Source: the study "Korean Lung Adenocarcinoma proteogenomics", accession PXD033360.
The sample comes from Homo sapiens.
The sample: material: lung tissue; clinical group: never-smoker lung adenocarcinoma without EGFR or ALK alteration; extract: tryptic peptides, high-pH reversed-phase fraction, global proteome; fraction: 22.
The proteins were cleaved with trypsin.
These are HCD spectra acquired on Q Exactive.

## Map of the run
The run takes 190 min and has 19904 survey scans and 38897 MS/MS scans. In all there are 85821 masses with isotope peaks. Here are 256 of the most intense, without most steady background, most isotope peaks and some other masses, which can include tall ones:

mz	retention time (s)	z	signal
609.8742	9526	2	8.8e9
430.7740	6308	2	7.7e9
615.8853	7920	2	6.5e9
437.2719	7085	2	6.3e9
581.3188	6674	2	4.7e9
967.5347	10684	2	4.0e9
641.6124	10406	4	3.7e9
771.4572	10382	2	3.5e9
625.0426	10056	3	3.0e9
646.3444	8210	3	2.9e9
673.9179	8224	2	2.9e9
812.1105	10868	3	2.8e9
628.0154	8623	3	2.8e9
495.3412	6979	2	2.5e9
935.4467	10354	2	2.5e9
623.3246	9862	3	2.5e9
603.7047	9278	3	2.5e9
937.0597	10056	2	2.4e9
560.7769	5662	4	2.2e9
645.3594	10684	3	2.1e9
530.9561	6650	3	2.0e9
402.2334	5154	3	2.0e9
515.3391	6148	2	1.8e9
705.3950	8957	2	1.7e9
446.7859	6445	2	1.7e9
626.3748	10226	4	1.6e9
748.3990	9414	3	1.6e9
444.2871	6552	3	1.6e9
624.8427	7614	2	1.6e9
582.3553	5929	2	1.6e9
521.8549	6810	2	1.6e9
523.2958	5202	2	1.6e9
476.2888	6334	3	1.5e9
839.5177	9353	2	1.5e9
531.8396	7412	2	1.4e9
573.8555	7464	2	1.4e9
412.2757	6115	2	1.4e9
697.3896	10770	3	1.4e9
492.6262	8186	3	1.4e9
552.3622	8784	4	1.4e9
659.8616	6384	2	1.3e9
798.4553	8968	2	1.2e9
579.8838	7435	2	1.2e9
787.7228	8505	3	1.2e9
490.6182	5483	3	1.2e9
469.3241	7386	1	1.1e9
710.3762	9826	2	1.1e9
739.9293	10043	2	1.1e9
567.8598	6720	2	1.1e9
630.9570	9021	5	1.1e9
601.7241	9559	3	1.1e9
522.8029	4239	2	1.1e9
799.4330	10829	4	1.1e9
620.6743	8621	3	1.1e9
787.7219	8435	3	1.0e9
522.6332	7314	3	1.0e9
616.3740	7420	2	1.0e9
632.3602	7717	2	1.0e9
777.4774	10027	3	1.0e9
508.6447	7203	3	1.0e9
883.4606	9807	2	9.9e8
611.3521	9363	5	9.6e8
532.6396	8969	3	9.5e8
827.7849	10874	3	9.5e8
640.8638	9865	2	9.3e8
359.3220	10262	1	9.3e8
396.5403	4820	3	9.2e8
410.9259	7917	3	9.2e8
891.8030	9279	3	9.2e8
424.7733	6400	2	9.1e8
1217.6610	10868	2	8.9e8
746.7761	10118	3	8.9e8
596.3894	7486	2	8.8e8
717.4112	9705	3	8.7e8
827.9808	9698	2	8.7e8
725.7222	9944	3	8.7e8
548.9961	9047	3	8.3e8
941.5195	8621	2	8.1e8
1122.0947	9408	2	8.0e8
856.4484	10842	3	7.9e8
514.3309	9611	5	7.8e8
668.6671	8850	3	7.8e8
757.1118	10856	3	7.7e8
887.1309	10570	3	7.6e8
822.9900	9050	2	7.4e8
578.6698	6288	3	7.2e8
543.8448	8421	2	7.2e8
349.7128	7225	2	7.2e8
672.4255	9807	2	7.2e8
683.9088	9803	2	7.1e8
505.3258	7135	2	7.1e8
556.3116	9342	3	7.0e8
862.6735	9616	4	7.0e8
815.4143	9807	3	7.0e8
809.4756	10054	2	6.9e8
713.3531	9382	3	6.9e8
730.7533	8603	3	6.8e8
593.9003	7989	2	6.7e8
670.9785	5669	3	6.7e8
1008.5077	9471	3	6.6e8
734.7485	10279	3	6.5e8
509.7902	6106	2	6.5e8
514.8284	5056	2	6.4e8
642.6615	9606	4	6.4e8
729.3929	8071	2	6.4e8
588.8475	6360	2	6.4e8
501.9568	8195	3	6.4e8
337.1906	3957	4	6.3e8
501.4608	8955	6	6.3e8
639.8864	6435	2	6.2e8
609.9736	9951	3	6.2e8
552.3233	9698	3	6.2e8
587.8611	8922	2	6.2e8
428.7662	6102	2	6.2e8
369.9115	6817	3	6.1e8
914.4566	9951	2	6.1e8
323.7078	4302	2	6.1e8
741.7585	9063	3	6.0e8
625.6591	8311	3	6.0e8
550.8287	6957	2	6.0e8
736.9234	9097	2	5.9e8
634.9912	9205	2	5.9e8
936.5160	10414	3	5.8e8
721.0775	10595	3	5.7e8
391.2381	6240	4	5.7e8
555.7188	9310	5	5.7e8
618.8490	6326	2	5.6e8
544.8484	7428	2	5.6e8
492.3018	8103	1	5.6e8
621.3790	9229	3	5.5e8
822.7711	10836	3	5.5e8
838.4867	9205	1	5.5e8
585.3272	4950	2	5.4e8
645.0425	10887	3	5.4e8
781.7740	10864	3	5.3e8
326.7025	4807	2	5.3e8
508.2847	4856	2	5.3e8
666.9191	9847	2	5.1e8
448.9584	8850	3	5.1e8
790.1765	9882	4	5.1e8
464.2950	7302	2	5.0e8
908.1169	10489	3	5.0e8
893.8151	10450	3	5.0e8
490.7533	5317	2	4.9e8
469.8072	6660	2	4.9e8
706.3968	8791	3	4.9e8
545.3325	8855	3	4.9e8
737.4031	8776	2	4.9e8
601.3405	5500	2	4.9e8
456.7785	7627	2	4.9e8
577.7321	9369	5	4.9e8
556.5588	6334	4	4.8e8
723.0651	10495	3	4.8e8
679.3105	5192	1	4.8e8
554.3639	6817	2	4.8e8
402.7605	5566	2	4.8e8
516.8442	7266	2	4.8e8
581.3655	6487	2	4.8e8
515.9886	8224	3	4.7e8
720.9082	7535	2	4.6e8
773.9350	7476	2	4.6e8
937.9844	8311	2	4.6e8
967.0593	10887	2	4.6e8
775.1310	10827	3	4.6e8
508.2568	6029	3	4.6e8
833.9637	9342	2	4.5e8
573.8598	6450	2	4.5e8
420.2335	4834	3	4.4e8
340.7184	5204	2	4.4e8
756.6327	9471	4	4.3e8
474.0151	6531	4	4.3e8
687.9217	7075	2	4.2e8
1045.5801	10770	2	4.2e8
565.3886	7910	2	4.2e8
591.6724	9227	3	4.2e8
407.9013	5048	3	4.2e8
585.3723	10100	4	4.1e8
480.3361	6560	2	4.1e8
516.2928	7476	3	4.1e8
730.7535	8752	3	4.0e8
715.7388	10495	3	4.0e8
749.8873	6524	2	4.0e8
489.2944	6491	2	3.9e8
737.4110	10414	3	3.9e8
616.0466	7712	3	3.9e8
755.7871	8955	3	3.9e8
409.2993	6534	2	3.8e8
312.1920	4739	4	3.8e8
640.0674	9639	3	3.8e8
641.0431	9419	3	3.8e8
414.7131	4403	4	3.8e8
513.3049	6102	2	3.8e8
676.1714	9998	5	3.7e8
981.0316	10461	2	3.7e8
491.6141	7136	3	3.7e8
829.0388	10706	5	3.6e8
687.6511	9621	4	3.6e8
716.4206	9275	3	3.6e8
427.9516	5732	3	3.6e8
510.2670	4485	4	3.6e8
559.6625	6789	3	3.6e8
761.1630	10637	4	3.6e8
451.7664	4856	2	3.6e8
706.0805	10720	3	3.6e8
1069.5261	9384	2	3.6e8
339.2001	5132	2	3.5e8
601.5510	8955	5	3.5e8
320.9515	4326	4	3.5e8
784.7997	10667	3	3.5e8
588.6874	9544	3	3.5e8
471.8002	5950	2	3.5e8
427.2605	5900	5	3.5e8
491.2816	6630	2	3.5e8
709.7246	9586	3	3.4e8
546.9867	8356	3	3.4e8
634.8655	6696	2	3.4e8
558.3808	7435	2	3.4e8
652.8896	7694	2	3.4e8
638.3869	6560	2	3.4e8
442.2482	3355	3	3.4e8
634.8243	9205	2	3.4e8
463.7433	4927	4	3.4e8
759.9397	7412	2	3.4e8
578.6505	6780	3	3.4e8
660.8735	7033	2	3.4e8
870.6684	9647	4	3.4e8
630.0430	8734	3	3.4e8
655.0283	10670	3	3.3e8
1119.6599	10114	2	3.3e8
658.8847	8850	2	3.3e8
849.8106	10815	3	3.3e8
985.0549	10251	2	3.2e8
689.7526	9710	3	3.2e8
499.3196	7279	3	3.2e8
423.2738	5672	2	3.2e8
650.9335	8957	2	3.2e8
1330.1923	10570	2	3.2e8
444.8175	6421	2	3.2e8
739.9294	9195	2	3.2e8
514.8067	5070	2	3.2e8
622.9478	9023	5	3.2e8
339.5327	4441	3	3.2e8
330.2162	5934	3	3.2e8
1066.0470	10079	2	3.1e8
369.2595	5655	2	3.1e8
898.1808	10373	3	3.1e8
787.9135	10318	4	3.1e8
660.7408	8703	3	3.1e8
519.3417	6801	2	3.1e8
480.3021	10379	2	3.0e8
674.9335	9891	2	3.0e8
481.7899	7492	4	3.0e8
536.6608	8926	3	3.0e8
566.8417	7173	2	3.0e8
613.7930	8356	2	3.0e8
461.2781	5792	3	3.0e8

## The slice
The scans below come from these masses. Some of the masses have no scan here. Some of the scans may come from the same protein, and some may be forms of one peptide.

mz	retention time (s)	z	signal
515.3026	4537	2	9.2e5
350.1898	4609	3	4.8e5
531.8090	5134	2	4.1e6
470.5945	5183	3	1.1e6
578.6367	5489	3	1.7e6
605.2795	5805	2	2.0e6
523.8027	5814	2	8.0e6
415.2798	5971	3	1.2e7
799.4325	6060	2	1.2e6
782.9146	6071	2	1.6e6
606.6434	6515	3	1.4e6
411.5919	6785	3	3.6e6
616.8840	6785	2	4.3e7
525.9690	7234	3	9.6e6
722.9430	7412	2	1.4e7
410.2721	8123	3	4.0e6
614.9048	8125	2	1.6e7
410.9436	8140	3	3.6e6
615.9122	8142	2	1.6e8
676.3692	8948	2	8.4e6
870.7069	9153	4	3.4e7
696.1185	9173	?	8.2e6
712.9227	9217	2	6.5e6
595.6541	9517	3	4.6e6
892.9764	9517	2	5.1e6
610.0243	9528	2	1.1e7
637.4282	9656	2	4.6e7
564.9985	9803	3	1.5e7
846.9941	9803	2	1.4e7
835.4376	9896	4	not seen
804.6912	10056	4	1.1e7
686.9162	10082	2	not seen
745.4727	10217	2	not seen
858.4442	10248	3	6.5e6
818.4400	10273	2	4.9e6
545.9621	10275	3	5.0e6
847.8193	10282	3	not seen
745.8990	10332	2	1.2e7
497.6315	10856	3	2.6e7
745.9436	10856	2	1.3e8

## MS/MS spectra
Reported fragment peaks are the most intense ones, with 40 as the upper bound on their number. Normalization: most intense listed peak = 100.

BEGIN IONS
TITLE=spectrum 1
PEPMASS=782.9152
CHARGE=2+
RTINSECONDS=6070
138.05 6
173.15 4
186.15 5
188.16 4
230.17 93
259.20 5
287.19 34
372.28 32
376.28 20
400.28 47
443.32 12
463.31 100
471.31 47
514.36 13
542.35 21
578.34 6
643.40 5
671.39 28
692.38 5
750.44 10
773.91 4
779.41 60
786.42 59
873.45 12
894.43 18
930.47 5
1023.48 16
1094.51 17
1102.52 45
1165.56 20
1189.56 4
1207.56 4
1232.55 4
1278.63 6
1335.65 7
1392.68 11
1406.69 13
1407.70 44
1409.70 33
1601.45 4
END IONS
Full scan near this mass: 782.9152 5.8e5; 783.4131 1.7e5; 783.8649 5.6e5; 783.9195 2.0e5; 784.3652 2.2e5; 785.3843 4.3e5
Candidate sequences:
1. [TMT6plex]-GLAAEDSGGDSK[TMT6plex] - 99%
Protein: N-alpha-acetyltransferase 10 (NAA10, P41227)
Annotation:
230.17	tag ion
259.20	a1
287.19	b1
372.28	a2
376.28	y1
400.28	b2
443.32	a3
463.31	y2
471.31	b3
514.36	a4
542.35	b4
578.34	y3
643.40	a5
671.39	b5
692.38	y5
773.91	p-H2O^2
779.41	y6
786.42	b6
873.45	b7
894.43	y7
930.47	b8
1023.48	y8
1094.51	y9
1102.52	b10
1165.56	y10
1189.56	b11
1278.63	y11

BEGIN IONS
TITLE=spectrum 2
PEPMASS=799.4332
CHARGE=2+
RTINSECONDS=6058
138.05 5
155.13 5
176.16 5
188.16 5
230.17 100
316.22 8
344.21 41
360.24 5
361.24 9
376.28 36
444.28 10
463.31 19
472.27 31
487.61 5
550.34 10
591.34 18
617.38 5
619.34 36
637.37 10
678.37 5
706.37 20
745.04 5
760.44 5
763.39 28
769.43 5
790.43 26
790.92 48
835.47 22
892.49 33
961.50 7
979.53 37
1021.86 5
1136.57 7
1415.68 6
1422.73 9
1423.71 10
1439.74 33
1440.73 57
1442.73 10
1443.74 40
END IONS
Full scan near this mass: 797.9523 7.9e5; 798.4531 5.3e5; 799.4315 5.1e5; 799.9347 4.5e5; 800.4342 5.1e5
Candidate sequences:
1. [TMT6plex]-NQFSGPTSSSK[TMT6plex] - 99%
Protein: 1-phosphatidylinositol 4,5-bisphosphate phosphodiesterase beta-2 (PLCB2, Q00722)
Annotation:
230.17	tag ion
316.22	a1
344.21	b1
376.28	y1
444.28	a2
463.31	y2
472.27	b2
550.34	y3
591.34	a3
619.34	b3
637.37	y4
678.37	a4
706.37	b4
763.39	b5
790.43	p-H2O^2
790.92	p-NH3^2
835.47	y6
892.49	y7
961.50	b7
979.53	y8

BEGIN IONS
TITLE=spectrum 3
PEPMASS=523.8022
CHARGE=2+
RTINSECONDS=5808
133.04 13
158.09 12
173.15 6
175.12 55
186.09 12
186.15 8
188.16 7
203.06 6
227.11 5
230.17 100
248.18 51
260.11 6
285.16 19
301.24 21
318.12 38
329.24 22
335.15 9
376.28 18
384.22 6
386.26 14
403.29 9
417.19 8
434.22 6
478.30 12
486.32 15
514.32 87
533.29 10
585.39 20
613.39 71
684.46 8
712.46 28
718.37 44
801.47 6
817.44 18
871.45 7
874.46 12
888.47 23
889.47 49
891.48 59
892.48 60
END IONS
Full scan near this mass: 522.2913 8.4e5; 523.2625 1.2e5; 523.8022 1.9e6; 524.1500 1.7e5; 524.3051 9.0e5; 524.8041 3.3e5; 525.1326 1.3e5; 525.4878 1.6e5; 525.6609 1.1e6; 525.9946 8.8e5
Candidate sequences:
1. [TMT6plex]-VGQVVC[Carbamidomethyl]R - 99%
Protein: Macrophage scavenger receptor types I and II (MSR1, P21757)
Annotation:
133.04	imm(C(cam))
158.09	y1-NH3
175.12	y1
186.09	internal GQ
230.17	tag ion
260.11	internal VC[Carbamidomethyl]
285.16	internal GQV
301.24	a1
318.12	y2-NH3
329.24	b1
335.15	y2
384.22	internal GQVV
386.26	b2
417.19	y3-NH3
434.22	y3
486.32	a3
514.32	b3
533.29	y4
585.39	a4
613.39	b4
684.46	a5
712.46	b5
718.37	y6

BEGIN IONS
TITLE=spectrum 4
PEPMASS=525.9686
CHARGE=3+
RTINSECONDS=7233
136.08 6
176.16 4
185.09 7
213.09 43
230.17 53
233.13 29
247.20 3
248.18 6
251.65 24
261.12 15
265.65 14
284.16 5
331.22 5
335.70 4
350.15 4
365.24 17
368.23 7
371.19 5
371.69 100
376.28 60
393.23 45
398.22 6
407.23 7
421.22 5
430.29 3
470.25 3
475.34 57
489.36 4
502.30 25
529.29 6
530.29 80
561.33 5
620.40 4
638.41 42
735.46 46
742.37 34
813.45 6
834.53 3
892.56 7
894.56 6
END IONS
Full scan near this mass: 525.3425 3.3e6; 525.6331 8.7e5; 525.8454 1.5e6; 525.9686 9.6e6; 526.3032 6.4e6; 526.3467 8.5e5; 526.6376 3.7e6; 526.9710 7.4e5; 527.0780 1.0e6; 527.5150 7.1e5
Candidate sequences:
1. [TMT6plex]-YHPDVPYVK[TMT6plex] - 99%
Protein: Band 3 anion transport protein (SLC4A1, P02730)
Annotation:
136.08	imm(Y)
185.09	internal PD-CO
213.09	internal PD
230.17	tag ion
233.13	internal PY-CO
261.12	internal PY
265.65	b2^2
350.15	internal HPD
365.24	a1
368.23	y4^2
371.69	b4^2
376.28	y1
393.23	b1
421.22	b5^2
475.34	y2
502.30	a2
530.29	b2
620.40	y3-H2O
638.41	y3
735.46	y4
742.37	b4
834.53	y5

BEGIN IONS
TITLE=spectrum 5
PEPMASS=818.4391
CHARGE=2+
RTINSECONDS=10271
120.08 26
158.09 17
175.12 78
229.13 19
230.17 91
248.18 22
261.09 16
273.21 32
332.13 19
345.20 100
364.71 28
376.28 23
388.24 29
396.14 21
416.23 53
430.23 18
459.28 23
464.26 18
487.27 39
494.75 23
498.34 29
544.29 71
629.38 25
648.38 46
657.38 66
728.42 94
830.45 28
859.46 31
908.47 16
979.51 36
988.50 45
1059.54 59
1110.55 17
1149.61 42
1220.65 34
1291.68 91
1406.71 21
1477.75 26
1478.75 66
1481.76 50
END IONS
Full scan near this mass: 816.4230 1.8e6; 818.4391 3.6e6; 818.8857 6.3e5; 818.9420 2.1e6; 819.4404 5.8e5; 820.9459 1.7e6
Candidate sequences:
1. [TMT6plex]-DAAGIAMEAIAFAR - 99%
Protein: Signal recognition particle receptor subunit alpha (SRPRA, P08240)
Annotation:
120.08	imm(F)
158.09	y1-NH3
175.12	y1
229.13	y2-NH3
230.17	tag ion
261.09	internal ME
332.13	internal AME
345.20	b1
388.24	a2
416.23	b2
459.28	a3
464.26	y4
487.27	b3
544.29	b4
629.38	a5
648.38	y6
657.38	b5
728.42	b6
859.46	b7
908.47	y8
979.51	y9
988.50	b8
1059.54	b9
1149.61	y11
1220.65	y12
1291.68	y13

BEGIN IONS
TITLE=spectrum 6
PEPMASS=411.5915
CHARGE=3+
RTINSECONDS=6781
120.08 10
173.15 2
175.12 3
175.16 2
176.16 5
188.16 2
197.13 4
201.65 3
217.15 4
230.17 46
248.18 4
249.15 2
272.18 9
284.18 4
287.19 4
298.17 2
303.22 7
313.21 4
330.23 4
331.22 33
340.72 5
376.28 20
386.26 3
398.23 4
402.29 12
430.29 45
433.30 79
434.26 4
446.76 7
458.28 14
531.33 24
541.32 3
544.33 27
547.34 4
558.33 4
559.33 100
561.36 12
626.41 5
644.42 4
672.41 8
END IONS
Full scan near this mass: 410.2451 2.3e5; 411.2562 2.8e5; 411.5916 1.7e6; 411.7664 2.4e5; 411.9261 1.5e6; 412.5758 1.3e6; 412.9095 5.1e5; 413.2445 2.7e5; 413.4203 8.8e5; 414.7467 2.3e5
Candidate sequences:
1. [TMT6plex]-TVELQGK[TMT6plex] - 98%
Protein: Ras-related protein Rab-10 (RAB10, P61026)
Annotation:
217.15	y2^2
230.17	tag ion
303.22	a1
331.22	b1
376.28	y1
402.29	a2
430.29	b2
433.30	y2
531.33	a3
541.32	b3-H2O
544.33	y3-NH3
559.33	b3
561.36	y3
644.42	a4
672.41	b4

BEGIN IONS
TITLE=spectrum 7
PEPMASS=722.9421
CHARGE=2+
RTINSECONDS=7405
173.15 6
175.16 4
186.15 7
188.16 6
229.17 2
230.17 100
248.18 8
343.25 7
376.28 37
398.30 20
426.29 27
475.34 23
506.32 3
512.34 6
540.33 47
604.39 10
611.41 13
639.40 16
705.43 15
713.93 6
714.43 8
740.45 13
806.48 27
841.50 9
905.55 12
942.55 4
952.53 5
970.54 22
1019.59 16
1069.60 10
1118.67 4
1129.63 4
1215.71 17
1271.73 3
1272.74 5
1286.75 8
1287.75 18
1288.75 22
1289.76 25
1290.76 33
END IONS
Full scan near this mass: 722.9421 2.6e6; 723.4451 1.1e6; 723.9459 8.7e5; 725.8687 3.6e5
Candidate sequences:
1. [TMT6plex]-PVNVTTEVK[TMT6plex] - 99%
Protein: Elongation factor 1-alpha 1 (EEF1A1, P68104) (or a close relative)
Annotation:
230.17	tag ion
376.28	y1
398.30	a2
426.29	b2
475.34	y2
512.34	a3
540.33	b3
604.39	y3
611.41	a4
639.40	b4
705.43	y4
713.93	p-H2O^2
714.43	p-NH3^2
740.45	b5
806.48	y5
841.50	b6
905.55	y6
942.55	a7
952.53	b7-H2O
970.54	b7
1019.59	y7
1069.60	b8
1118.67	y8

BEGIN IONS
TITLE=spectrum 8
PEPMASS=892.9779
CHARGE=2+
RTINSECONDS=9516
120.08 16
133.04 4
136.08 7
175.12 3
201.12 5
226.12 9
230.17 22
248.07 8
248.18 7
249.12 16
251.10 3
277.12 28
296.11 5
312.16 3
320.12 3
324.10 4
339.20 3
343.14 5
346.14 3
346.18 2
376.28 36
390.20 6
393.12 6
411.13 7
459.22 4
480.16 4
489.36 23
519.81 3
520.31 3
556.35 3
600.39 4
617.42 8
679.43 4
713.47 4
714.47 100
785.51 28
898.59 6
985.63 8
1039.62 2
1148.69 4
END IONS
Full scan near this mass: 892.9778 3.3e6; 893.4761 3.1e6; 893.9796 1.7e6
Candidate sequences:
1. FELSC[Carbamidomethyl]YSLAPQIK[TMT6plex] - 99%
Protein: Argininosuccinate synthase (ASS1, P00966)
Annotation:
120.08	imm(F)
133.04	imm(C(cam))
136.08	imm(Y)
201.12	internal LS
226.12	internal PQ
230.17	tag ion
248.07	internal SC[Carbamidomethyl]
249.12	a2
251.10	internal YS
277.12	b2
296.11	internal C[Carbamidomethyl]Y-CO
324.10	internal C[Carbamidomethyl]Y
339.20	internal PQI
376.28	y1
390.20	b3
393.12	internal SC[Carbamidomethyl]Y-H2O
411.13	internal SC[Carbamidomethyl]Y
459.22	b4-H2O
489.36	y2
600.39	y3-NH3
617.42	y3
714.47	y4
785.51	y5
898.59	y6
985.63	y7
1148.69	y8

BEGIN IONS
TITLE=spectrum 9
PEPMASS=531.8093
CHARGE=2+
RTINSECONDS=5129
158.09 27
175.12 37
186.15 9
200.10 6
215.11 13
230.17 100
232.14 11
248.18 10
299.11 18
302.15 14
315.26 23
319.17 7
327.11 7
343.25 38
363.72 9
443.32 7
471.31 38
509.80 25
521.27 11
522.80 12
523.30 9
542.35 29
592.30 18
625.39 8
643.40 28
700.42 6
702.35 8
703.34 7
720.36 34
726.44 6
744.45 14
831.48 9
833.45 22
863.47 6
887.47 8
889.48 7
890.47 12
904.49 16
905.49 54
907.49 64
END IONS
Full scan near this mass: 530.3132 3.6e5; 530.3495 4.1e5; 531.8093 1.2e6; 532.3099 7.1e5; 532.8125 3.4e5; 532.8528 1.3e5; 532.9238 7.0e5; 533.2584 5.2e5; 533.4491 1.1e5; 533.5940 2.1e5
Candidate sequences:
1. [TMT6plex]-LQATTSGR - 99%
Protein: Matrix metalloproteinase-28 (MMP28, Q9H239)
Annotation:
158.09	y1-NH3
175.12	y1
200.10	internal QA
215.11	y2-NH3
230.17	tag ion
232.14	y2
302.15	y3-NH3
315.26	a1
319.17	y3
343.25	b1
443.32	a2
471.31	b2
521.27	y5
522.80	p-H2O^2
523.30	p-NH3^2
542.35	b3
592.30	y6
625.39	b4-H2O
643.40	b4
702.35	y7-H2O
703.34	y7-NH3
720.36	y7
726.44	b5-H2O
744.45	b5
831.48	b6

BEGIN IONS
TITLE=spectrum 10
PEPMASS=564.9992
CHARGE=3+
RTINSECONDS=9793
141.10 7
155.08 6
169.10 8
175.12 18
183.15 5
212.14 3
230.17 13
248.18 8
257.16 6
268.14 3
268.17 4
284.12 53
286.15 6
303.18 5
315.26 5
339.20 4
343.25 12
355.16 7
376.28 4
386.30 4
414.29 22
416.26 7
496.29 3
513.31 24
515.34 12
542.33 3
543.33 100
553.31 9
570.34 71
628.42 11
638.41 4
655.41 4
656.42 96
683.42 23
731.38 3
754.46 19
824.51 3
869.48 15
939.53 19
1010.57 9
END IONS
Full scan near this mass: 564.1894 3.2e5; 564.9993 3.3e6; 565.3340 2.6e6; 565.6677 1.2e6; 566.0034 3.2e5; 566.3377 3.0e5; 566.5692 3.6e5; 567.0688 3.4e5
Candidate sequences:
1. [TMT6plex]-LAELPADALGPLQR - 99%
Protein: Insulin-like growth factor-binding protein complex acid labile subunit (IGFALS, P35858)
Annotation:
141.10	internal PA-CO
155.08	internal GP
169.10	internal PA
175.12	y1
230.17	tag ion
257.16	y4^2
268.17	internal LGP
284.12	internal PAD
286.15	y2-NH3
303.18	y2
315.26	a1
339.20	internal PLQ
343.25	b1
355.16	internal PADA
386.30	a2
414.29	b2
416.26	y3
496.29	y4-NH3
513.31	y4
515.34	a3
543.33	b3
553.31	y5-NH3
570.34	y5
628.42	a4
638.41	b4-H2O
656.42	b4
683.42	y6
754.46	y7
824.51	b6
869.48	y8
939.53	b7
1010.57	b8

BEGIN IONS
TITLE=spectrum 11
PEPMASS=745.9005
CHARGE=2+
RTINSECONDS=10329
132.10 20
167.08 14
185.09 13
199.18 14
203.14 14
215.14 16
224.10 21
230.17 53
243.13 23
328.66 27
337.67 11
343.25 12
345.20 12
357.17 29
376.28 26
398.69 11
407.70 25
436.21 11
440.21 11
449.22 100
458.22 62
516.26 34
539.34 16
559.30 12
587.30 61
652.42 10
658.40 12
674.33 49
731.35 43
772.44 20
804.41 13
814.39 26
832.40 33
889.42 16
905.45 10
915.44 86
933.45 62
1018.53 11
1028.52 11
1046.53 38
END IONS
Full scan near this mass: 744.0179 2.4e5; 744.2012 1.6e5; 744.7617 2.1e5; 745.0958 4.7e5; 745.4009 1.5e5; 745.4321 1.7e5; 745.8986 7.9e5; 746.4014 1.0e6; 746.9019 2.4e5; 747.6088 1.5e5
Candidate sequences:
1. [TMT6plex]-DGNASGTTLLEAL - 99%
Protein: Elongation factor 1-alpha 1 (EEF1A1, P68104) (or a close relative)
Annotation:
132.10	y1
203.14	y2
215.14	internal TL
230.17	tag ion
243.13	internal LE
345.20	b1
516.26	b3
559.30	a4
587.30	b4
674.33	b5
731.35	b6
804.41	a7
814.39	b7-H2O
832.40	b7
905.45	a8
915.44	b8-H2O
933.45	b8
1018.53	a9
1028.52	b9-H2O
1046.53	b9

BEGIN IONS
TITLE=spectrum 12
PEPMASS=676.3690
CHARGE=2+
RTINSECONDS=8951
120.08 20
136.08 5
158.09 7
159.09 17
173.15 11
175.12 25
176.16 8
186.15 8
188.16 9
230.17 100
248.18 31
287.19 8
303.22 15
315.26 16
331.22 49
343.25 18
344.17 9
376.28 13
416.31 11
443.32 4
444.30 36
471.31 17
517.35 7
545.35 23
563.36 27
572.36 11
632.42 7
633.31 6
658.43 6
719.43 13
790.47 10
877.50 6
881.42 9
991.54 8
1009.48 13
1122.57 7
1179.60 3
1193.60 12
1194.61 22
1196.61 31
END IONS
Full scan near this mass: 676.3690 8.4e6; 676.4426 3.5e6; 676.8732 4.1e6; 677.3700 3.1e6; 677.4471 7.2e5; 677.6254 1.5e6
Candidate sequences:
1. [TMT6plex]-LQTFASNWR - 99%
Protein: Pro-cathepsin H (CTSH, P09668)
Annotation:
120.08	imm(F)
158.09	y1-NH3
159.09	imm(W)
175.12	y1
230.17	tag ion
315.26	a1
343.25	b1
344.17	y2-NH3
443.32	a2
471.31	b2
572.36	b3
633.31	y5
719.43	b4
790.47	b5
877.50	b6
881.42	y7
991.54	b7
1009.48	y8

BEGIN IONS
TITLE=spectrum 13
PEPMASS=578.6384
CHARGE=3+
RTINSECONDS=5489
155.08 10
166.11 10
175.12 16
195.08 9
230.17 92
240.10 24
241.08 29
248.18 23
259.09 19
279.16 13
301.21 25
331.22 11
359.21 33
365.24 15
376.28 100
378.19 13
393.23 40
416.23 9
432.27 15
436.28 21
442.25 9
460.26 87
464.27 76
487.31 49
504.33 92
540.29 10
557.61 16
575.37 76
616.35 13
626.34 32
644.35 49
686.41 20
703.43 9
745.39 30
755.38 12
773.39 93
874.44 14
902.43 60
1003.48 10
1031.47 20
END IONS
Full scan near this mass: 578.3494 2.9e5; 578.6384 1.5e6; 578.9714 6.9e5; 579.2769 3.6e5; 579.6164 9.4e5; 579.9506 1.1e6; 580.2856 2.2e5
Candidate sequences:
1. [TMT6plex]-ETPSEEEQAQK[TMT6plex] - 99%
Protein: Coiled-coil domain-containing protein 9B (CCDC9B, Q6ZUT6)
Annotation:
230.17	tag ion
241.08	internal EE-H2O
259.09	internal EE
331.22	a1
359.21	b1
376.28	y1
432.27	a2
442.25	b2-H2O
460.26	b2
487.31	y2-NH3
504.33	y2
575.37	y3
616.35	a4
626.34	b4-H2O
644.35	b4
686.41	y4-NH3
703.43	y4
745.39	a5
755.38	b5-H2O
773.39	b5
874.44	a6
902.43	b6
1003.48	a7
1031.47	b7

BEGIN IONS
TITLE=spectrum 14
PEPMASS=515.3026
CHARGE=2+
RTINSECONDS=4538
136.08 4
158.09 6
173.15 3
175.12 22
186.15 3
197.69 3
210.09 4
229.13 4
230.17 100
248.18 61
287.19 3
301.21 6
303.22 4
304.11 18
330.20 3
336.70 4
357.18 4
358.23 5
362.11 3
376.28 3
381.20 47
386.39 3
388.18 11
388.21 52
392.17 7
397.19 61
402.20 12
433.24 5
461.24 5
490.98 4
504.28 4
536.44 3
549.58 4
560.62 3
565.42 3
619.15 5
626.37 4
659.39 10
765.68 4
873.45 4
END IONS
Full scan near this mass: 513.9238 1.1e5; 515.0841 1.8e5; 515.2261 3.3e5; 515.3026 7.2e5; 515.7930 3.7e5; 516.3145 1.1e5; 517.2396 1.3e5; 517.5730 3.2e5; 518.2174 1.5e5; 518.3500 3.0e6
Candidate sequences: unknown

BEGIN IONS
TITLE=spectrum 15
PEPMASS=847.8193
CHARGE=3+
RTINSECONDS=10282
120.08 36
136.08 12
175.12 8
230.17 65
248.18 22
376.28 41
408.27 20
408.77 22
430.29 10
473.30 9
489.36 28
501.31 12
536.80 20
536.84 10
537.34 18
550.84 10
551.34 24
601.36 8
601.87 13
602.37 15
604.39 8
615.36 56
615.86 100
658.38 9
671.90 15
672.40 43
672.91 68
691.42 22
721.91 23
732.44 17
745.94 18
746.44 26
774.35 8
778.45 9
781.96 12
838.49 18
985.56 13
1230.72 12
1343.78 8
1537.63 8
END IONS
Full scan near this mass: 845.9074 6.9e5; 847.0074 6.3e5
Candidate sequences:
1. [TMT6plex]-TVLRGNSDGTLVLFFSDLK[TMT6plex] selected as M+1 - 99%
Protein: 2'-5'-oligoadenylate synthase 2 (OAS2, P29728)
Annotation:
120.08	imm(F)
230.17	tag ion
376.28	y1
430.29	b2
489.36	y2
536.80	b8^2
604.39	y3
691.42	y4
721.91	b12^2
778.45	b13^2
838.49	y5
985.56	y6

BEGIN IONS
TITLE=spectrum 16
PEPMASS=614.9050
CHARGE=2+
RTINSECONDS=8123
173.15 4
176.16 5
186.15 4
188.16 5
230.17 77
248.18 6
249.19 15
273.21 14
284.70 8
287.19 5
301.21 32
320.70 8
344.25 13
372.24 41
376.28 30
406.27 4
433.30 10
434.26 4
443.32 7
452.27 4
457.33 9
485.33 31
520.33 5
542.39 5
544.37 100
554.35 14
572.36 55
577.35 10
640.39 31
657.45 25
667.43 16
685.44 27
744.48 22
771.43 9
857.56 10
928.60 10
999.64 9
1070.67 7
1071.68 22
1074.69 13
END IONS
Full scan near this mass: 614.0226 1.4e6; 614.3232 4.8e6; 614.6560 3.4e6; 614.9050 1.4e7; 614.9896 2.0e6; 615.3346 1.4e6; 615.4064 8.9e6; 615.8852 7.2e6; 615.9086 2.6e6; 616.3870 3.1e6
Candidate sequences:
1. [TMT6plex]-AALSLPAK[TMT6plex] - 99%
Protein: Nucleolar and coiled-body phosphoprotein 1 (NOLC1, Q14978)
Annotation:
230.17	tag ion
273.21	a1
301.21	b1
344.25	a2
372.24	b2
376.28	y1
457.33	a3
485.33	b3
544.37	y3
554.35	b4-H2O
572.36	b4
657.45	y4
667.43	b5-H2O
685.44	b5
744.48	y5
857.56	y6
928.60	y7

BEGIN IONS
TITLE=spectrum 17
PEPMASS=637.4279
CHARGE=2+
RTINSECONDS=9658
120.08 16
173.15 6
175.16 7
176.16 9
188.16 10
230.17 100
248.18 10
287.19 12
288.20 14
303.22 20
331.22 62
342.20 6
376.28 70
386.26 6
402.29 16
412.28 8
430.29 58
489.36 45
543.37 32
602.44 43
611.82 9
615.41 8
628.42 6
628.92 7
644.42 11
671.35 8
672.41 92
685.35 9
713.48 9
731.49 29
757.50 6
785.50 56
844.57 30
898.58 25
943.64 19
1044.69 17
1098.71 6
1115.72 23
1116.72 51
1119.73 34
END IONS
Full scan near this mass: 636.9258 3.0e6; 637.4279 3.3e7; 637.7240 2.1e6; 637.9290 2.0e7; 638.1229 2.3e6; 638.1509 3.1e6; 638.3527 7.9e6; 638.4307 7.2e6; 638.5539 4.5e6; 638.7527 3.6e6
Candidate sequences:
1. [TMT6plex]-TVLELIK[TMT6plex] - 99%
Protein: 2'-5'-oligoadenylate synthase 2 (OAS2, P29728)
Annotation:
230.17	tag ion
303.22	a1
331.22	b1
342.20	internal VLE
376.28	y1
402.29	a2
412.28	b2-H2O
430.29	b2
489.36	y2
543.37	b3
602.44	y3
628.42	p-H2O^2
628.92	p-H2O^2 M+1
644.42	a4
672.41	b4
713.48	y4-H2O
731.49	y4
757.50	a5
785.50	b5
844.57	y5
898.58	b6
943.64	y6

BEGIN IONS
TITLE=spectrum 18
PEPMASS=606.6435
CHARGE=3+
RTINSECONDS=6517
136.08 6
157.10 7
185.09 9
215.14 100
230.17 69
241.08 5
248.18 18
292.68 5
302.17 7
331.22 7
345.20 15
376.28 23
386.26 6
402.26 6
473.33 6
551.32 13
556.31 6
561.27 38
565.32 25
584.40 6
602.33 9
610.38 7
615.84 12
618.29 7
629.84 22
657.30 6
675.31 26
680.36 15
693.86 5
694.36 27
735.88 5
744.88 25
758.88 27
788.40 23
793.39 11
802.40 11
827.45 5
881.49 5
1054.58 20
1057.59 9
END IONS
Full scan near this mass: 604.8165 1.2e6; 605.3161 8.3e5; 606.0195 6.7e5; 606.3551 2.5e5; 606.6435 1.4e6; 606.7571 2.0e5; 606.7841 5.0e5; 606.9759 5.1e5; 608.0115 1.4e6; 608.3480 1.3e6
Candidate sequences:
1. [TMT6plex]-DTDGGPK[TMT6plex]EEESPV - 99%
Protein: Monocarboxylate transporter 1 (SLC16A1, P53985)
Annotation:
157.10	internal SP-CO
185.09	internal SP
215.14	y2
230.17	tag ion
302.17	y3
345.20	b1
556.31	b7-H2O^2
561.27	b3
565.32	b7^2
618.29	b4
629.84	b8^2
657.30	b5-H2O
675.31	b5
694.36	b9^2
758.88	b10^2
793.39	b11-H2O^2
802.40	b11^2

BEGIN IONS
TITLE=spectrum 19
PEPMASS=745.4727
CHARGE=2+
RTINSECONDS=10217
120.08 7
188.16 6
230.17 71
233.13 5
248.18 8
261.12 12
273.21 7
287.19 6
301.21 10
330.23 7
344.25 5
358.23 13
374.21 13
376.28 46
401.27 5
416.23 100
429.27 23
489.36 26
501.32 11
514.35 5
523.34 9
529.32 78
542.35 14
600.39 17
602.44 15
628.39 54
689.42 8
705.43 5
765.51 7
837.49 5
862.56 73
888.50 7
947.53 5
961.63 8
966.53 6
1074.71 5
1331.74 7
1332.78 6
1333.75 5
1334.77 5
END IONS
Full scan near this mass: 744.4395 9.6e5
Candidate sequences:
1. [TMT6plex]-ADLVPYLLK[TMT6plex] - 99%
Protein: DnaJ homolog subfamily C member 13 (DNAJC13, O75165)
Annotation:
230.17	tag ion
233.13	internal PY-CO
261.12	internal PY
273.21	a1
301.21	b1
374.21	internal PYL
376.28	y1
416.23	b2
489.36	y2
501.32	a3
529.32	b3
600.39	a4
602.44	y3
628.39	b4
765.51	y4
862.56	y5
888.50	b6
961.63	y6
1074.71	y7

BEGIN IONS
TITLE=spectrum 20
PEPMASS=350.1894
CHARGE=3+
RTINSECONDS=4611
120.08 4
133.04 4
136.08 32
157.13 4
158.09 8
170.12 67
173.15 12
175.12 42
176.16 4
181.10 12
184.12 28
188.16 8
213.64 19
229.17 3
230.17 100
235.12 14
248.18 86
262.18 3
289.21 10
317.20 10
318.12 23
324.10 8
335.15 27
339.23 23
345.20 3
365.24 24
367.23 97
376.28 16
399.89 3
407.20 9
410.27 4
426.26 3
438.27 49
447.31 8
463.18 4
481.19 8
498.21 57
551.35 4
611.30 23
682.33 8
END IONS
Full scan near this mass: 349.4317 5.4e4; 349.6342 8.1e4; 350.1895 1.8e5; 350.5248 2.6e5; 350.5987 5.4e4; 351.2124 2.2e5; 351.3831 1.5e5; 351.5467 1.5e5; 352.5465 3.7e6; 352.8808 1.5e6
Candidate sequences: unknown

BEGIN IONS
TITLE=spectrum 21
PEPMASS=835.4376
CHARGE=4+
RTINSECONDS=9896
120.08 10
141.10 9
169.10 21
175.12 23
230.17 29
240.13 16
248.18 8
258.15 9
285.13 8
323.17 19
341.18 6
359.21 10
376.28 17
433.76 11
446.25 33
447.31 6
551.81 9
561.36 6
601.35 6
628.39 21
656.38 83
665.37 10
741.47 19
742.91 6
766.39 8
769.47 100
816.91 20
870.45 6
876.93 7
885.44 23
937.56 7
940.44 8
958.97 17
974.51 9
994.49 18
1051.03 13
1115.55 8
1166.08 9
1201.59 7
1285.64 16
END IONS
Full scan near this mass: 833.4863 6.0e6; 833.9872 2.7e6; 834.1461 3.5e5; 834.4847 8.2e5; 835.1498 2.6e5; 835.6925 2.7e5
Candidate sequences:
1. [TMT6plex]-ESPLLPAATELAFHTVNC[Carbamidomethyl]SALNAEELRR - 99%
Protein: DnaJ homolog subfamily C member 13 (DNAJC13, O75165)
Annotation:
120.08	imm(F)
141.10	internal PA-CO
169.10	internal PA
175.12	y1
230.17	tag ion
240.13	internal PAA
285.13	internal FH
341.18	internal PAAT
359.21	b1
446.25	b2
628.39	a4
656.38	b4
741.47	a5
766.39	y13^2
769.47	b5
816.91	y14^2
870.45	y7-NH3
876.93	y15-NH3^2
885.44	y15^2
937.56	b7
958.97	y16^2
994.49	y17^2
1051.03	y18^2
1115.55	y19^2
1166.08	y20^2
1201.59	y21^2
1285.64	y23^2

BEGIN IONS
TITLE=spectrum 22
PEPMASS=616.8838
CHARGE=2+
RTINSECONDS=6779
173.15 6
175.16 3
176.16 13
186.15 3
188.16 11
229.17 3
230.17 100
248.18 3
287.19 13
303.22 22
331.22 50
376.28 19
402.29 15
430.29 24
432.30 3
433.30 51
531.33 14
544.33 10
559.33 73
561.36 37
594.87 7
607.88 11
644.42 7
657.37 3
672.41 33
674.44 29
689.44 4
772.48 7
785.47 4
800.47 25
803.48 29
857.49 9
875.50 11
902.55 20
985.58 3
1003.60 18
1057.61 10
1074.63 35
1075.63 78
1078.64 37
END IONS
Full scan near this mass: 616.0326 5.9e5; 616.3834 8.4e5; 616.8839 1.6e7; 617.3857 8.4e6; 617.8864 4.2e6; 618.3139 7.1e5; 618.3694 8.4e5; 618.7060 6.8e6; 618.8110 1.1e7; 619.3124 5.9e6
The same neutral mass as scan 6, in a different charge state and at about the same time. Recurring here: scan 6's b1, b2, b3, b4, y1, y2 and y3.
Candidate sequences:
1. [TMT6plex]-TVELQGK[TMT6plex] - 99%
Protein: Ras-related protein Rab-10 (RAB10, P61026)
Annotation:
230.17	tag ion
303.22	a1
331.22	b1
376.28	y1
402.29	a2
430.29	b2
433.30	y2
531.33	a3
544.33	y3-NH3
559.33	b3
561.36	y3
607.88	p-H2O^2
644.42	a4
672.41	b4
674.44	y4
772.48	a5
785.47	y5-H2O
800.47	b5
803.48	y5
857.49	b6
902.55	y6

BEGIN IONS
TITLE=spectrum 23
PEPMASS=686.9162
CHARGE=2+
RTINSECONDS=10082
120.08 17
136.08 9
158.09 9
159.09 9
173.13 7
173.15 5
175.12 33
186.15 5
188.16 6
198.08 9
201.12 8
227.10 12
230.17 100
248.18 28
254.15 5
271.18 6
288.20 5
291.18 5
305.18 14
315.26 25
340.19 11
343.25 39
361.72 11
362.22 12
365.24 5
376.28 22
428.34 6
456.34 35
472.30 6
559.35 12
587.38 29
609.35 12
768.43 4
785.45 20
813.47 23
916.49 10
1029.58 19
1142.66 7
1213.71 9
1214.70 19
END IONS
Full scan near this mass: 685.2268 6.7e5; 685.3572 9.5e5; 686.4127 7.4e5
Candidate sequences:
1. [TMT6plex]-ILMPELASLR selected as M+1 - 99%
Protein: 1-phosphatidylinositol 4,5-bisphosphate phosphodiesterase beta-2 (PLCB2, Q00722)
Annotation:
158.09	y1-NH3
173.13	internal SL-CO
175.12	y1
201.12	internal SL
227.10	internal PE
230.17	tag ion
271.18	y2-NH3
288.20	y2
315.26	a1
340.19	internal PEL
343.25	b1
428.34	a2
456.34	b2
559.35	y5
587.38	b3
768.43	y7-NH3
785.45	y7
813.47	b5
916.49	y8
1029.58	y9

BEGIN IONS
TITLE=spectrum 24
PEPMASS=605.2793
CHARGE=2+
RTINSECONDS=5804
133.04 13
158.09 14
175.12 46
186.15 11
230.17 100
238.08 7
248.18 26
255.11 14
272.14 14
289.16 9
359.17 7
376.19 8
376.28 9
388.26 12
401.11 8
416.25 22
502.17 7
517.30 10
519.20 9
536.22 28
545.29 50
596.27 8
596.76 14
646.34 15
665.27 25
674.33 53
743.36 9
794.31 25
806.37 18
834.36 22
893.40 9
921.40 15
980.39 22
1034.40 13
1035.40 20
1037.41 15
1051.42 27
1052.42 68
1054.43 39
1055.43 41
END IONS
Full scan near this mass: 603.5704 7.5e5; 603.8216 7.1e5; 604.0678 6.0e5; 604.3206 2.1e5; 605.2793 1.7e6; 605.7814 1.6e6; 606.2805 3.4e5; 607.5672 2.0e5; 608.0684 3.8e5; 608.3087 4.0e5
Candidate sequences:
1. [TMT6plex]-WEEC[Carbamidomethyl]SNR - 99%
Protein: Starch-binding domain-containing protein 1 (STBD1, O95210)
Annotation:
133.04	imm(C(cam))
158.09	y1-NH3
175.12	y1
230.17	tag ion
272.14	y2-NH3
289.16	y2
359.17	y3-NH3
376.19	y3
388.26	a1
416.25	b1
517.30	a2
519.20	y4-NH3
536.22	y4
545.29	b2
596.27	p-H2O^2
596.76	p-NH3^2
646.34	a3
665.27	y5
674.33	b3
794.31	y6
806.37	a4
834.36	b4
893.40	a5
921.40	b5

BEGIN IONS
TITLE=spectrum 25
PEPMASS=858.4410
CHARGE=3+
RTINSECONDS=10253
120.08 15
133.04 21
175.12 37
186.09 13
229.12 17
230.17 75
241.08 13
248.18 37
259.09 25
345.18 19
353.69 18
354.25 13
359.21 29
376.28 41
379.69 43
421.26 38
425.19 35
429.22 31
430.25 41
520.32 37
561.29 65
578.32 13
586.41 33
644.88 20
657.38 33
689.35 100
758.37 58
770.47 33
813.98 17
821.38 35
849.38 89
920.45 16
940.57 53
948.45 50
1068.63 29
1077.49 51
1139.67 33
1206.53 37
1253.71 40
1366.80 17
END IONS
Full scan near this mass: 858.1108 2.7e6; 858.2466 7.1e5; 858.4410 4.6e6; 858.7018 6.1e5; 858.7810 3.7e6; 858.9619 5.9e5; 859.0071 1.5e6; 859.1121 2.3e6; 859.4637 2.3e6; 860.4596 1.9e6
Candidate sequences:
1. [TMT6plex]-EAMQC[Carbamidomethyl]VEELNAQGLLHVFVR selected as M+1 - 90%
Protein: Eukaryotic translation initiation factor 4 gamma 3 (EIF4G3, O43432)
Annotation:
120.08	imm(F)
133.04	imm(C(cam))
175.12	y1
186.09	internal NA
229.12	internal VE
230.17	tag ion
241.08	internal EE-H2O
259.09	internal EE
359.21	b1
421.26	y3
430.25	b2
520.32	y4
561.29	b3
657.38	y5
689.35	b4
770.47	y6
821.38	a5
849.38	b5
920.45	a6
940.57	y8
948.45	b6
1068.63	y9
1077.49	b7
1139.67	y10
1206.53	b8
1253.71	y11
1366.80	y12

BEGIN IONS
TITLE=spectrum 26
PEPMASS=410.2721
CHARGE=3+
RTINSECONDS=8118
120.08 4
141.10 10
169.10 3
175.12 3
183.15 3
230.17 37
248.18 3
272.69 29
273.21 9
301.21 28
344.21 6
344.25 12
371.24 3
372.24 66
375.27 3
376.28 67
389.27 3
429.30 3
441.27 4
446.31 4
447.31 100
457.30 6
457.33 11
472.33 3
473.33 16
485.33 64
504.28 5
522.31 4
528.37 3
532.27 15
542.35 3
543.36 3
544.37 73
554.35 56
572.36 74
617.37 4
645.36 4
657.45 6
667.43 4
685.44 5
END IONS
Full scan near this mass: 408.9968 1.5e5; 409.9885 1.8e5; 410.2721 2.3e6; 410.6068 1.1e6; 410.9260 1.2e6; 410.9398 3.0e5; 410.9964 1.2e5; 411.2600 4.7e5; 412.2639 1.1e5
Same neutral mass as scan 16, at another charge and at about the same time. Recurring here: scan 16's b1, b2, b3, b4, b5, y1, y3 and y4.
Candidate sequences:
1. [TMT6plex]-AALSLPAK[TMT6plex] - 99%
Protein: Nucleolar and coiled-body phosphoprotein 1 (NOLC1, Q14978)
Annotation:
141.10	internal PA-CO
169.10	internal PA
230.17	tag ion
272.69	y3^2
273.21	a1
301.21	b1
344.25	a2
372.24	b2
376.28	y1
429.30	y2-H2O
447.31	y2
457.33	a3
485.33	b3
544.37	y3
554.35	b4-H2O
572.36	b4
657.45	y4
667.43	b5-H2O
685.44	b5

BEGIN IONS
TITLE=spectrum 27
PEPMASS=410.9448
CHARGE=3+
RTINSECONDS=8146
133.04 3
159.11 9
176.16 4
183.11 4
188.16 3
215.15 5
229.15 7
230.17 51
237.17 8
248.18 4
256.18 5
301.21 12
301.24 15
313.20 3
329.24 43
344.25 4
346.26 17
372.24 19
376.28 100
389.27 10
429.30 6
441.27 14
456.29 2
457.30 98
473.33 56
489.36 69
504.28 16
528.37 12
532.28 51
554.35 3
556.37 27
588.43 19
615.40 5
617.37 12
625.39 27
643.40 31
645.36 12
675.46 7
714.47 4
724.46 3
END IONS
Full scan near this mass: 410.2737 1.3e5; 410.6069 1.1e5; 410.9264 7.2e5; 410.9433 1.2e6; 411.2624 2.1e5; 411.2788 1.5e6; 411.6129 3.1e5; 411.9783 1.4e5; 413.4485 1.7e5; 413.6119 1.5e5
Candidate sequences:
1. [TMT6plex]-VQVSVLK[TMT6plex] - 99%
Protein: Argininosuccinate synthase (ASS1, P00966)
Annotation:
230.17	tag ion
301.24	a1
329.24	b1
376.28	y1
429.30	a2
457.30	b2
489.36	y2
528.37	a3
556.37	b3
588.43	y3
615.40	a4
625.39	b4-H2O
643.40	b4
675.46	y4
724.46	b5-H2O

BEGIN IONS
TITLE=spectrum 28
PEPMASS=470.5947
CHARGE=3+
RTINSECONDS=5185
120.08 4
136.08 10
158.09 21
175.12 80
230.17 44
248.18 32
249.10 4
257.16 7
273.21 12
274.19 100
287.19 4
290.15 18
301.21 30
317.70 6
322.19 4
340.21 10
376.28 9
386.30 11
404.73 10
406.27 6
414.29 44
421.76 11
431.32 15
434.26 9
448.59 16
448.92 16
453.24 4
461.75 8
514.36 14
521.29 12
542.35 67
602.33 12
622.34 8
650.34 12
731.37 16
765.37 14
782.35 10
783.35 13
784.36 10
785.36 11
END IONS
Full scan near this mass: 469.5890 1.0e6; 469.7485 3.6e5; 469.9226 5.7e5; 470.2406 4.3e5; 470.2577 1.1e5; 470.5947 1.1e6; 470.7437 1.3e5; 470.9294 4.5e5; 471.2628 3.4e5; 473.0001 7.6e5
Candidate sequences:
1. [TMT6plex]-AIQHENVDVR - 99%
Protein: Serine/threonine-protein kinase ATR (ATR, Q13535)
Annotation:
158.09	y1-NH3
175.12	y1
230.17	tag ion
257.16	y2-NH3
273.21	a1
274.19	y2
290.15	y7^3
301.21	b1
340.21	b4^2
386.30	a2
404.73	b5^2
414.29	b2
453.24	b6-NH3^2
461.75	b6^2
514.36	a3
542.35	b3
602.33	y5
731.37	y6

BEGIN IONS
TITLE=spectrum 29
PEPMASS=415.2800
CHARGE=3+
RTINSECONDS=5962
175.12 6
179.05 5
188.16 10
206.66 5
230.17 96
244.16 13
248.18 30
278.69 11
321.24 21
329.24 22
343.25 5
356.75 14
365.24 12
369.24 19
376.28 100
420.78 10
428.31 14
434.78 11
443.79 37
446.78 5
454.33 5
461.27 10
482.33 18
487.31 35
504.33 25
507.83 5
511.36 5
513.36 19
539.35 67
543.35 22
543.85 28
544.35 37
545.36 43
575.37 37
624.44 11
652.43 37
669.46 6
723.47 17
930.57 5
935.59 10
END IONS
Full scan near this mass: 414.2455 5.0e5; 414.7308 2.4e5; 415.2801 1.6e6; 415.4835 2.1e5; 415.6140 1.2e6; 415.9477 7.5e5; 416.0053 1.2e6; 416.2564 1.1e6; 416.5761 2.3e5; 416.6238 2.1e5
Candidate sequences:
1. [TMT6plex]-RLGLAQK[TMT6plex] - 95%
Protein: N-alpha-acetyltransferase 10 (NAA10, P41227) (or a close relative)
Annotation:
230.17	tag ion
244.16	y2-NH3^2
278.69	b3^2
376.28	y1
434.78	b6^2
482.33	b2-NH3
487.31	y2-NH3
504.33	y2
539.35	b3-NH3
575.37	y3
652.43	b4-NH3
669.46	b4
723.47	b5-NH3

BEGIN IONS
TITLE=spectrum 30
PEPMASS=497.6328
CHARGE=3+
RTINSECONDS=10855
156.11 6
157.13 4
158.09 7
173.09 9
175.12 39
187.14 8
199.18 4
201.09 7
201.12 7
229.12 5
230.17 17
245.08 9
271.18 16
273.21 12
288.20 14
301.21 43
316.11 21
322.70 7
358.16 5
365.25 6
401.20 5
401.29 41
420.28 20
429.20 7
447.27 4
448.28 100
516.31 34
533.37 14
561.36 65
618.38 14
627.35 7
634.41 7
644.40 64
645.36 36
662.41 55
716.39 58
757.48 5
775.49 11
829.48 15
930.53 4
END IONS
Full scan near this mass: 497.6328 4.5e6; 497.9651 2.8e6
Candidate sequences:
1. [TMT6plex]-AFLTLAEDILR - 99%
Protein: Ras-related protein Rab-10 (RAB10, P61026)
Annotation:
158.09	y1-NH3
173.09	internal AE-CO
175.12	y1
201.09	internal AE
201.12	internal DI-CO
229.12	internal DI
230.17	tag ion
245.08	internal ED
271.18	y2-NH3
273.21	a1
288.20	y2
301.21	b1
316.11	internal AED
358.16	internal EDI
401.29	y3
420.28	a2
429.20	internal LAED
448.28	b2
516.31	y4
533.37	a3
561.36	b3
627.35	y5-H2O
634.41	a4
644.40	b4-H2O
645.36	y5
662.41	b4
716.39	y6
757.48	b5-H2O
775.49	b5
829.48	y7
930.53	y8

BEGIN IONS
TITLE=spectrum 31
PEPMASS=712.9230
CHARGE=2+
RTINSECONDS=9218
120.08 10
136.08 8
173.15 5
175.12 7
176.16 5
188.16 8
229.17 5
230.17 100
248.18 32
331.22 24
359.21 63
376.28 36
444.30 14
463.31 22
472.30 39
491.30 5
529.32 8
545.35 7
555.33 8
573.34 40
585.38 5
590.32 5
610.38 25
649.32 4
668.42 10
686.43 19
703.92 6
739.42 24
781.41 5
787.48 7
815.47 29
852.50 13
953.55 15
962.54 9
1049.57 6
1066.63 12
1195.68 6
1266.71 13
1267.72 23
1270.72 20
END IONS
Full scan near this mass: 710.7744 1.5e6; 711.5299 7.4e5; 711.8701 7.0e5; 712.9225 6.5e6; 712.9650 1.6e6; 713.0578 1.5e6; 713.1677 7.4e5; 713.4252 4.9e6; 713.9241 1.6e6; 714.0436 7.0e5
Candidate sequences:
1. [TMT6plex]-ELTIEFSK[TMT6plex] - 99%
Protein: Eukaryotic translation initiation factor 4 gamma 3 (EIF4G3, O43432)
Annotation:
120.08	imm(F)
230.17	tag ion
331.22	a1
359.21	b1
376.28	y1
444.30	a2
463.31	y2
472.30	b2
545.35	a3
555.33	b3-H2O
573.34	b3
610.38	y3
668.42	b4-H2O
686.43	b4
703.92	p-H2O^2
739.42	y4
787.48	a5
815.47	b5
852.50	y5
953.55	y6
962.54	b6
1049.57	b7
1066.63	y7

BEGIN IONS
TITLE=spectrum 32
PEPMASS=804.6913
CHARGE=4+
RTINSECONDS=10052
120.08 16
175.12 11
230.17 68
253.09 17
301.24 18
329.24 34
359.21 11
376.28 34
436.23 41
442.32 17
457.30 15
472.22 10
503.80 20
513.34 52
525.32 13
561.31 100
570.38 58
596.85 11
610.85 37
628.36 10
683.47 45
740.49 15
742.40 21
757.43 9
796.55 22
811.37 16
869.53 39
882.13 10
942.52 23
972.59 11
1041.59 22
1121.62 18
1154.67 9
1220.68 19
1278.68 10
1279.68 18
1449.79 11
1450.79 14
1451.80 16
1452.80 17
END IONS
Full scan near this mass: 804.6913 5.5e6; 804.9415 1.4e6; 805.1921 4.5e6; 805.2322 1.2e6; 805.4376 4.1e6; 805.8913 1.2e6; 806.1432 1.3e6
Candidate sequences:
1. [TMT6plex]-NLLLGEHDVPLTC[Carbamidomethyl]IEQIVTVNDHK[TMT6plex] - 99%
Protein: Myotubularin-related protein 10 (MTMR10, Q9NXD2)
Annotation:
230.17	tag ion
253.09	internal HD
376.28	y1
457.30	b2
472.22	internal PLTC[Carbamidomethyl]
503.80	b7^2
513.34	y2
561.31	b8^2
570.38	b3
610.85	b9^2
628.36	y3
683.47	b4
740.49	b5
742.40	y4
757.43	b12-H2O^2
869.53	b6
942.52	y6
1041.59	y7
1121.62	b8
1154.67	y8
1220.68	b9

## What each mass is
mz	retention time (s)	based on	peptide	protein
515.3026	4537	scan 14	no label	-
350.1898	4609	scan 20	no label	-
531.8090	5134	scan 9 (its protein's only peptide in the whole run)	[TMT6plex]-LQATTSGR	MMP28 (rests on one peptide)
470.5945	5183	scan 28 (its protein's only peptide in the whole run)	[TMT6plex]-AIQHENVDVR	ATR (rests on one peptide)
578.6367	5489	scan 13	[TMT6plex]-ETPSEEEQAQK[TMT6plex]	CCDC9B
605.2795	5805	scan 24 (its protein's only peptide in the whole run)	[TMT6plex]-WEEC[Carbamidomethyl]SNR	STBD1 (rests on one peptide)
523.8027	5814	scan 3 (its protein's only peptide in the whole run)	[TMT6plex]-VGQVVC[Carbamidomethyl]R	MSR1 (rests on one peptide)
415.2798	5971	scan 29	[TMT6plex]-RLGLAQK[TMT6plex]	NAA10 (or a close relative)
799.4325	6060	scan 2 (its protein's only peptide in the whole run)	[TMT6plex]-NQFSGPTSSSK[TMT6plex]	PLCB2 (rests on one peptide)
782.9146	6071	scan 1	[TMT6plex]-GLAAEDSGGDSK[TMT6plex]	NAA10
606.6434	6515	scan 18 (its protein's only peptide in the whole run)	[TMT6plex]-DTDGGPK[TMT6plex]EEESPV	SLC16A1 (rests on one peptide)
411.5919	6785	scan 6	[TMT6plex]-TVELQGK[TMT6plex]	RAB10
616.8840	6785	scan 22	[TMT6plex]-TVELQGK[TMT6plex]	RAB10
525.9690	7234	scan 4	[TMT6plex]-YHPDVPYVK[TMT6plex]	SLC4A1
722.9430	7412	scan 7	[TMT6plex]-PVNVTTEVK[TMT6plex]	EEF1A1 (or a close relative)
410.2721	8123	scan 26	[TMT6plex]-AALSLPAK[TMT6plex]	NOLC1
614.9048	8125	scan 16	[TMT6plex]-AALSLPAK[TMT6plex]	NOLC1
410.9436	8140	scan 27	[TMT6plex]-VQVSVLK[TMT6plex]	ASS1
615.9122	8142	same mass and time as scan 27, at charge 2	[TMT6plex]-VQVSVLK[TMT6plex]	ASS1
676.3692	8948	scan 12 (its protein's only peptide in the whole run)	[TMT6plex]-LQTFASNWR	CTSH (rests on one peptide)
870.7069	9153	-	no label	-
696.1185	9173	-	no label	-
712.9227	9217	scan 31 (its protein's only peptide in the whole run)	[TMT6plex]-ELTIEFSK[TMT6plex]	EIF4G3 (rests on one peptide)
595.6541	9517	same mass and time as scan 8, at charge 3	FELSC[Carbamidomethyl]YSLAPQIK[TMT6plex]	ASS1
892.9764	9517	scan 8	FELSC[Carbamidomethyl]YSLAPQIK[TMT6plex]	ASS1
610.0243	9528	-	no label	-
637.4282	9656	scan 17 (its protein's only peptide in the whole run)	[TMT6plex]-TVLELIK[TMT6plex]	OAS2 (rests on one peptide)
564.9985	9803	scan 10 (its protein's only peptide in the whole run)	[TMT6plex]-LAELPADALGPLQR	IGFALS (rests on one peptide)
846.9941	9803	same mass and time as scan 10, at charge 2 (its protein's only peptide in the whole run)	[TMT6plex]-LAELPADALGPLQR	IGFALS (rests on one peptide)
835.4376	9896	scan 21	[TMT6plex]-ESPLLPAATELAFHTVNC[Carbamidomethyl]SALNAEELRR	DNAJC13
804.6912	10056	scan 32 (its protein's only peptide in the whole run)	[TMT6plex]-NLLLGEHDVPLTC[Carbamidomethyl]IEQIVTVNDHK[TMT6plex]	MTMR10 (rests on one peptide)
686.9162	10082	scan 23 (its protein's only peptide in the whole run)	[TMT6plex]-ILMPELASLR selected as M+1	PLCB2 (rests on one peptide)
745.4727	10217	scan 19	[TMT6plex]-ADLVPYLLK[TMT6plex]	DNAJC13
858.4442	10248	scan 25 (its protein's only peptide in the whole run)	[TMT6plex]-EAMQC[Carbamidomethyl]VEELNAQGLLHVFVR selected as M+1	EIF4G3 (rests on one peptide)
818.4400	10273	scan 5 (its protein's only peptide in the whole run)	[TMT6plex]-DAAGIAMEAIAFAR	SRPRA (rests on one peptide)
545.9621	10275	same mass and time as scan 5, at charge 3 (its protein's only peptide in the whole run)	[TMT6plex]-DAAGIAMEAIAFAR	SRPRA (rests on one peptide)
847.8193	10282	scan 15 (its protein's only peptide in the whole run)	[TMT6plex]-TVLRGNSDGTLVLFFSDLK[TMT6plex] selected as M+1	OAS2 (rests on one peptide)
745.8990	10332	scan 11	[TMT6plex]-DGNASGTTLLEAL	EEF1A1 (or a close relative)
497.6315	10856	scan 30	[TMT6plex]-AFLTLAEDILR	RAB10
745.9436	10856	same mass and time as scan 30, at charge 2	[TMT6plex]-AFLTLAEDILR	RAB10

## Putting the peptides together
- Scans 1 and 29: 2 peptides of N-alpha-acetyltransferase 10 (NAA10, P41227). These scans cover residues 83-89 and 199-210 of its 235 residues. 1 of the peptides could also come from a close relative.
- Scans 2 and 23: 2 peptides of 1-phosphatidylinositol 4,5-bisphosphate phosphodiesterase beta-2 (PLCB2, Q00722). These scans cover residues 465-475 and 743-752 of its 1185 residues.
- Scans 6, 22 and 30: 2 peptides of Ras-related protein Rab-10 (RAB10, P61026). These scans cover residues 50-56 and 162-172 of its 200 residues.
- Scans 7 and 11: 2 peptides of Elongation factor 1-alpha 1 (EEF1A1, P68104). These scans cover residues 220-232 and 282-290 of its 462 residues. Each could also come from a close relative.
- Scans 8 and 27: 2 peptides of Argininosuccinate synthase (ASS1, P00966). These scans cover residues 128-140 and 349-355 of its 412 residues.
- Scans 15 and 17: 2 peptides of 2'-5'-oligoadenylate synthase 2 (OAS2, P29728). These scans cover residues 67-85 and 250-256 of its 719 residues.
- Scans 19 and 21: 2 peptides of DnaJ homolog subfamily C member 13 (DNAJC13, O75165). These scans cover residues 1415-1442 and 2131-2139 of its 2243 residues.
- Scans 25 and 31: 2 peptides of Eukaryotic translation initiation factor 4 gamma 3 (EIF4G3, O43432). These scans cover residues 1241-1260 and 1337-1344 of its 1585 residues.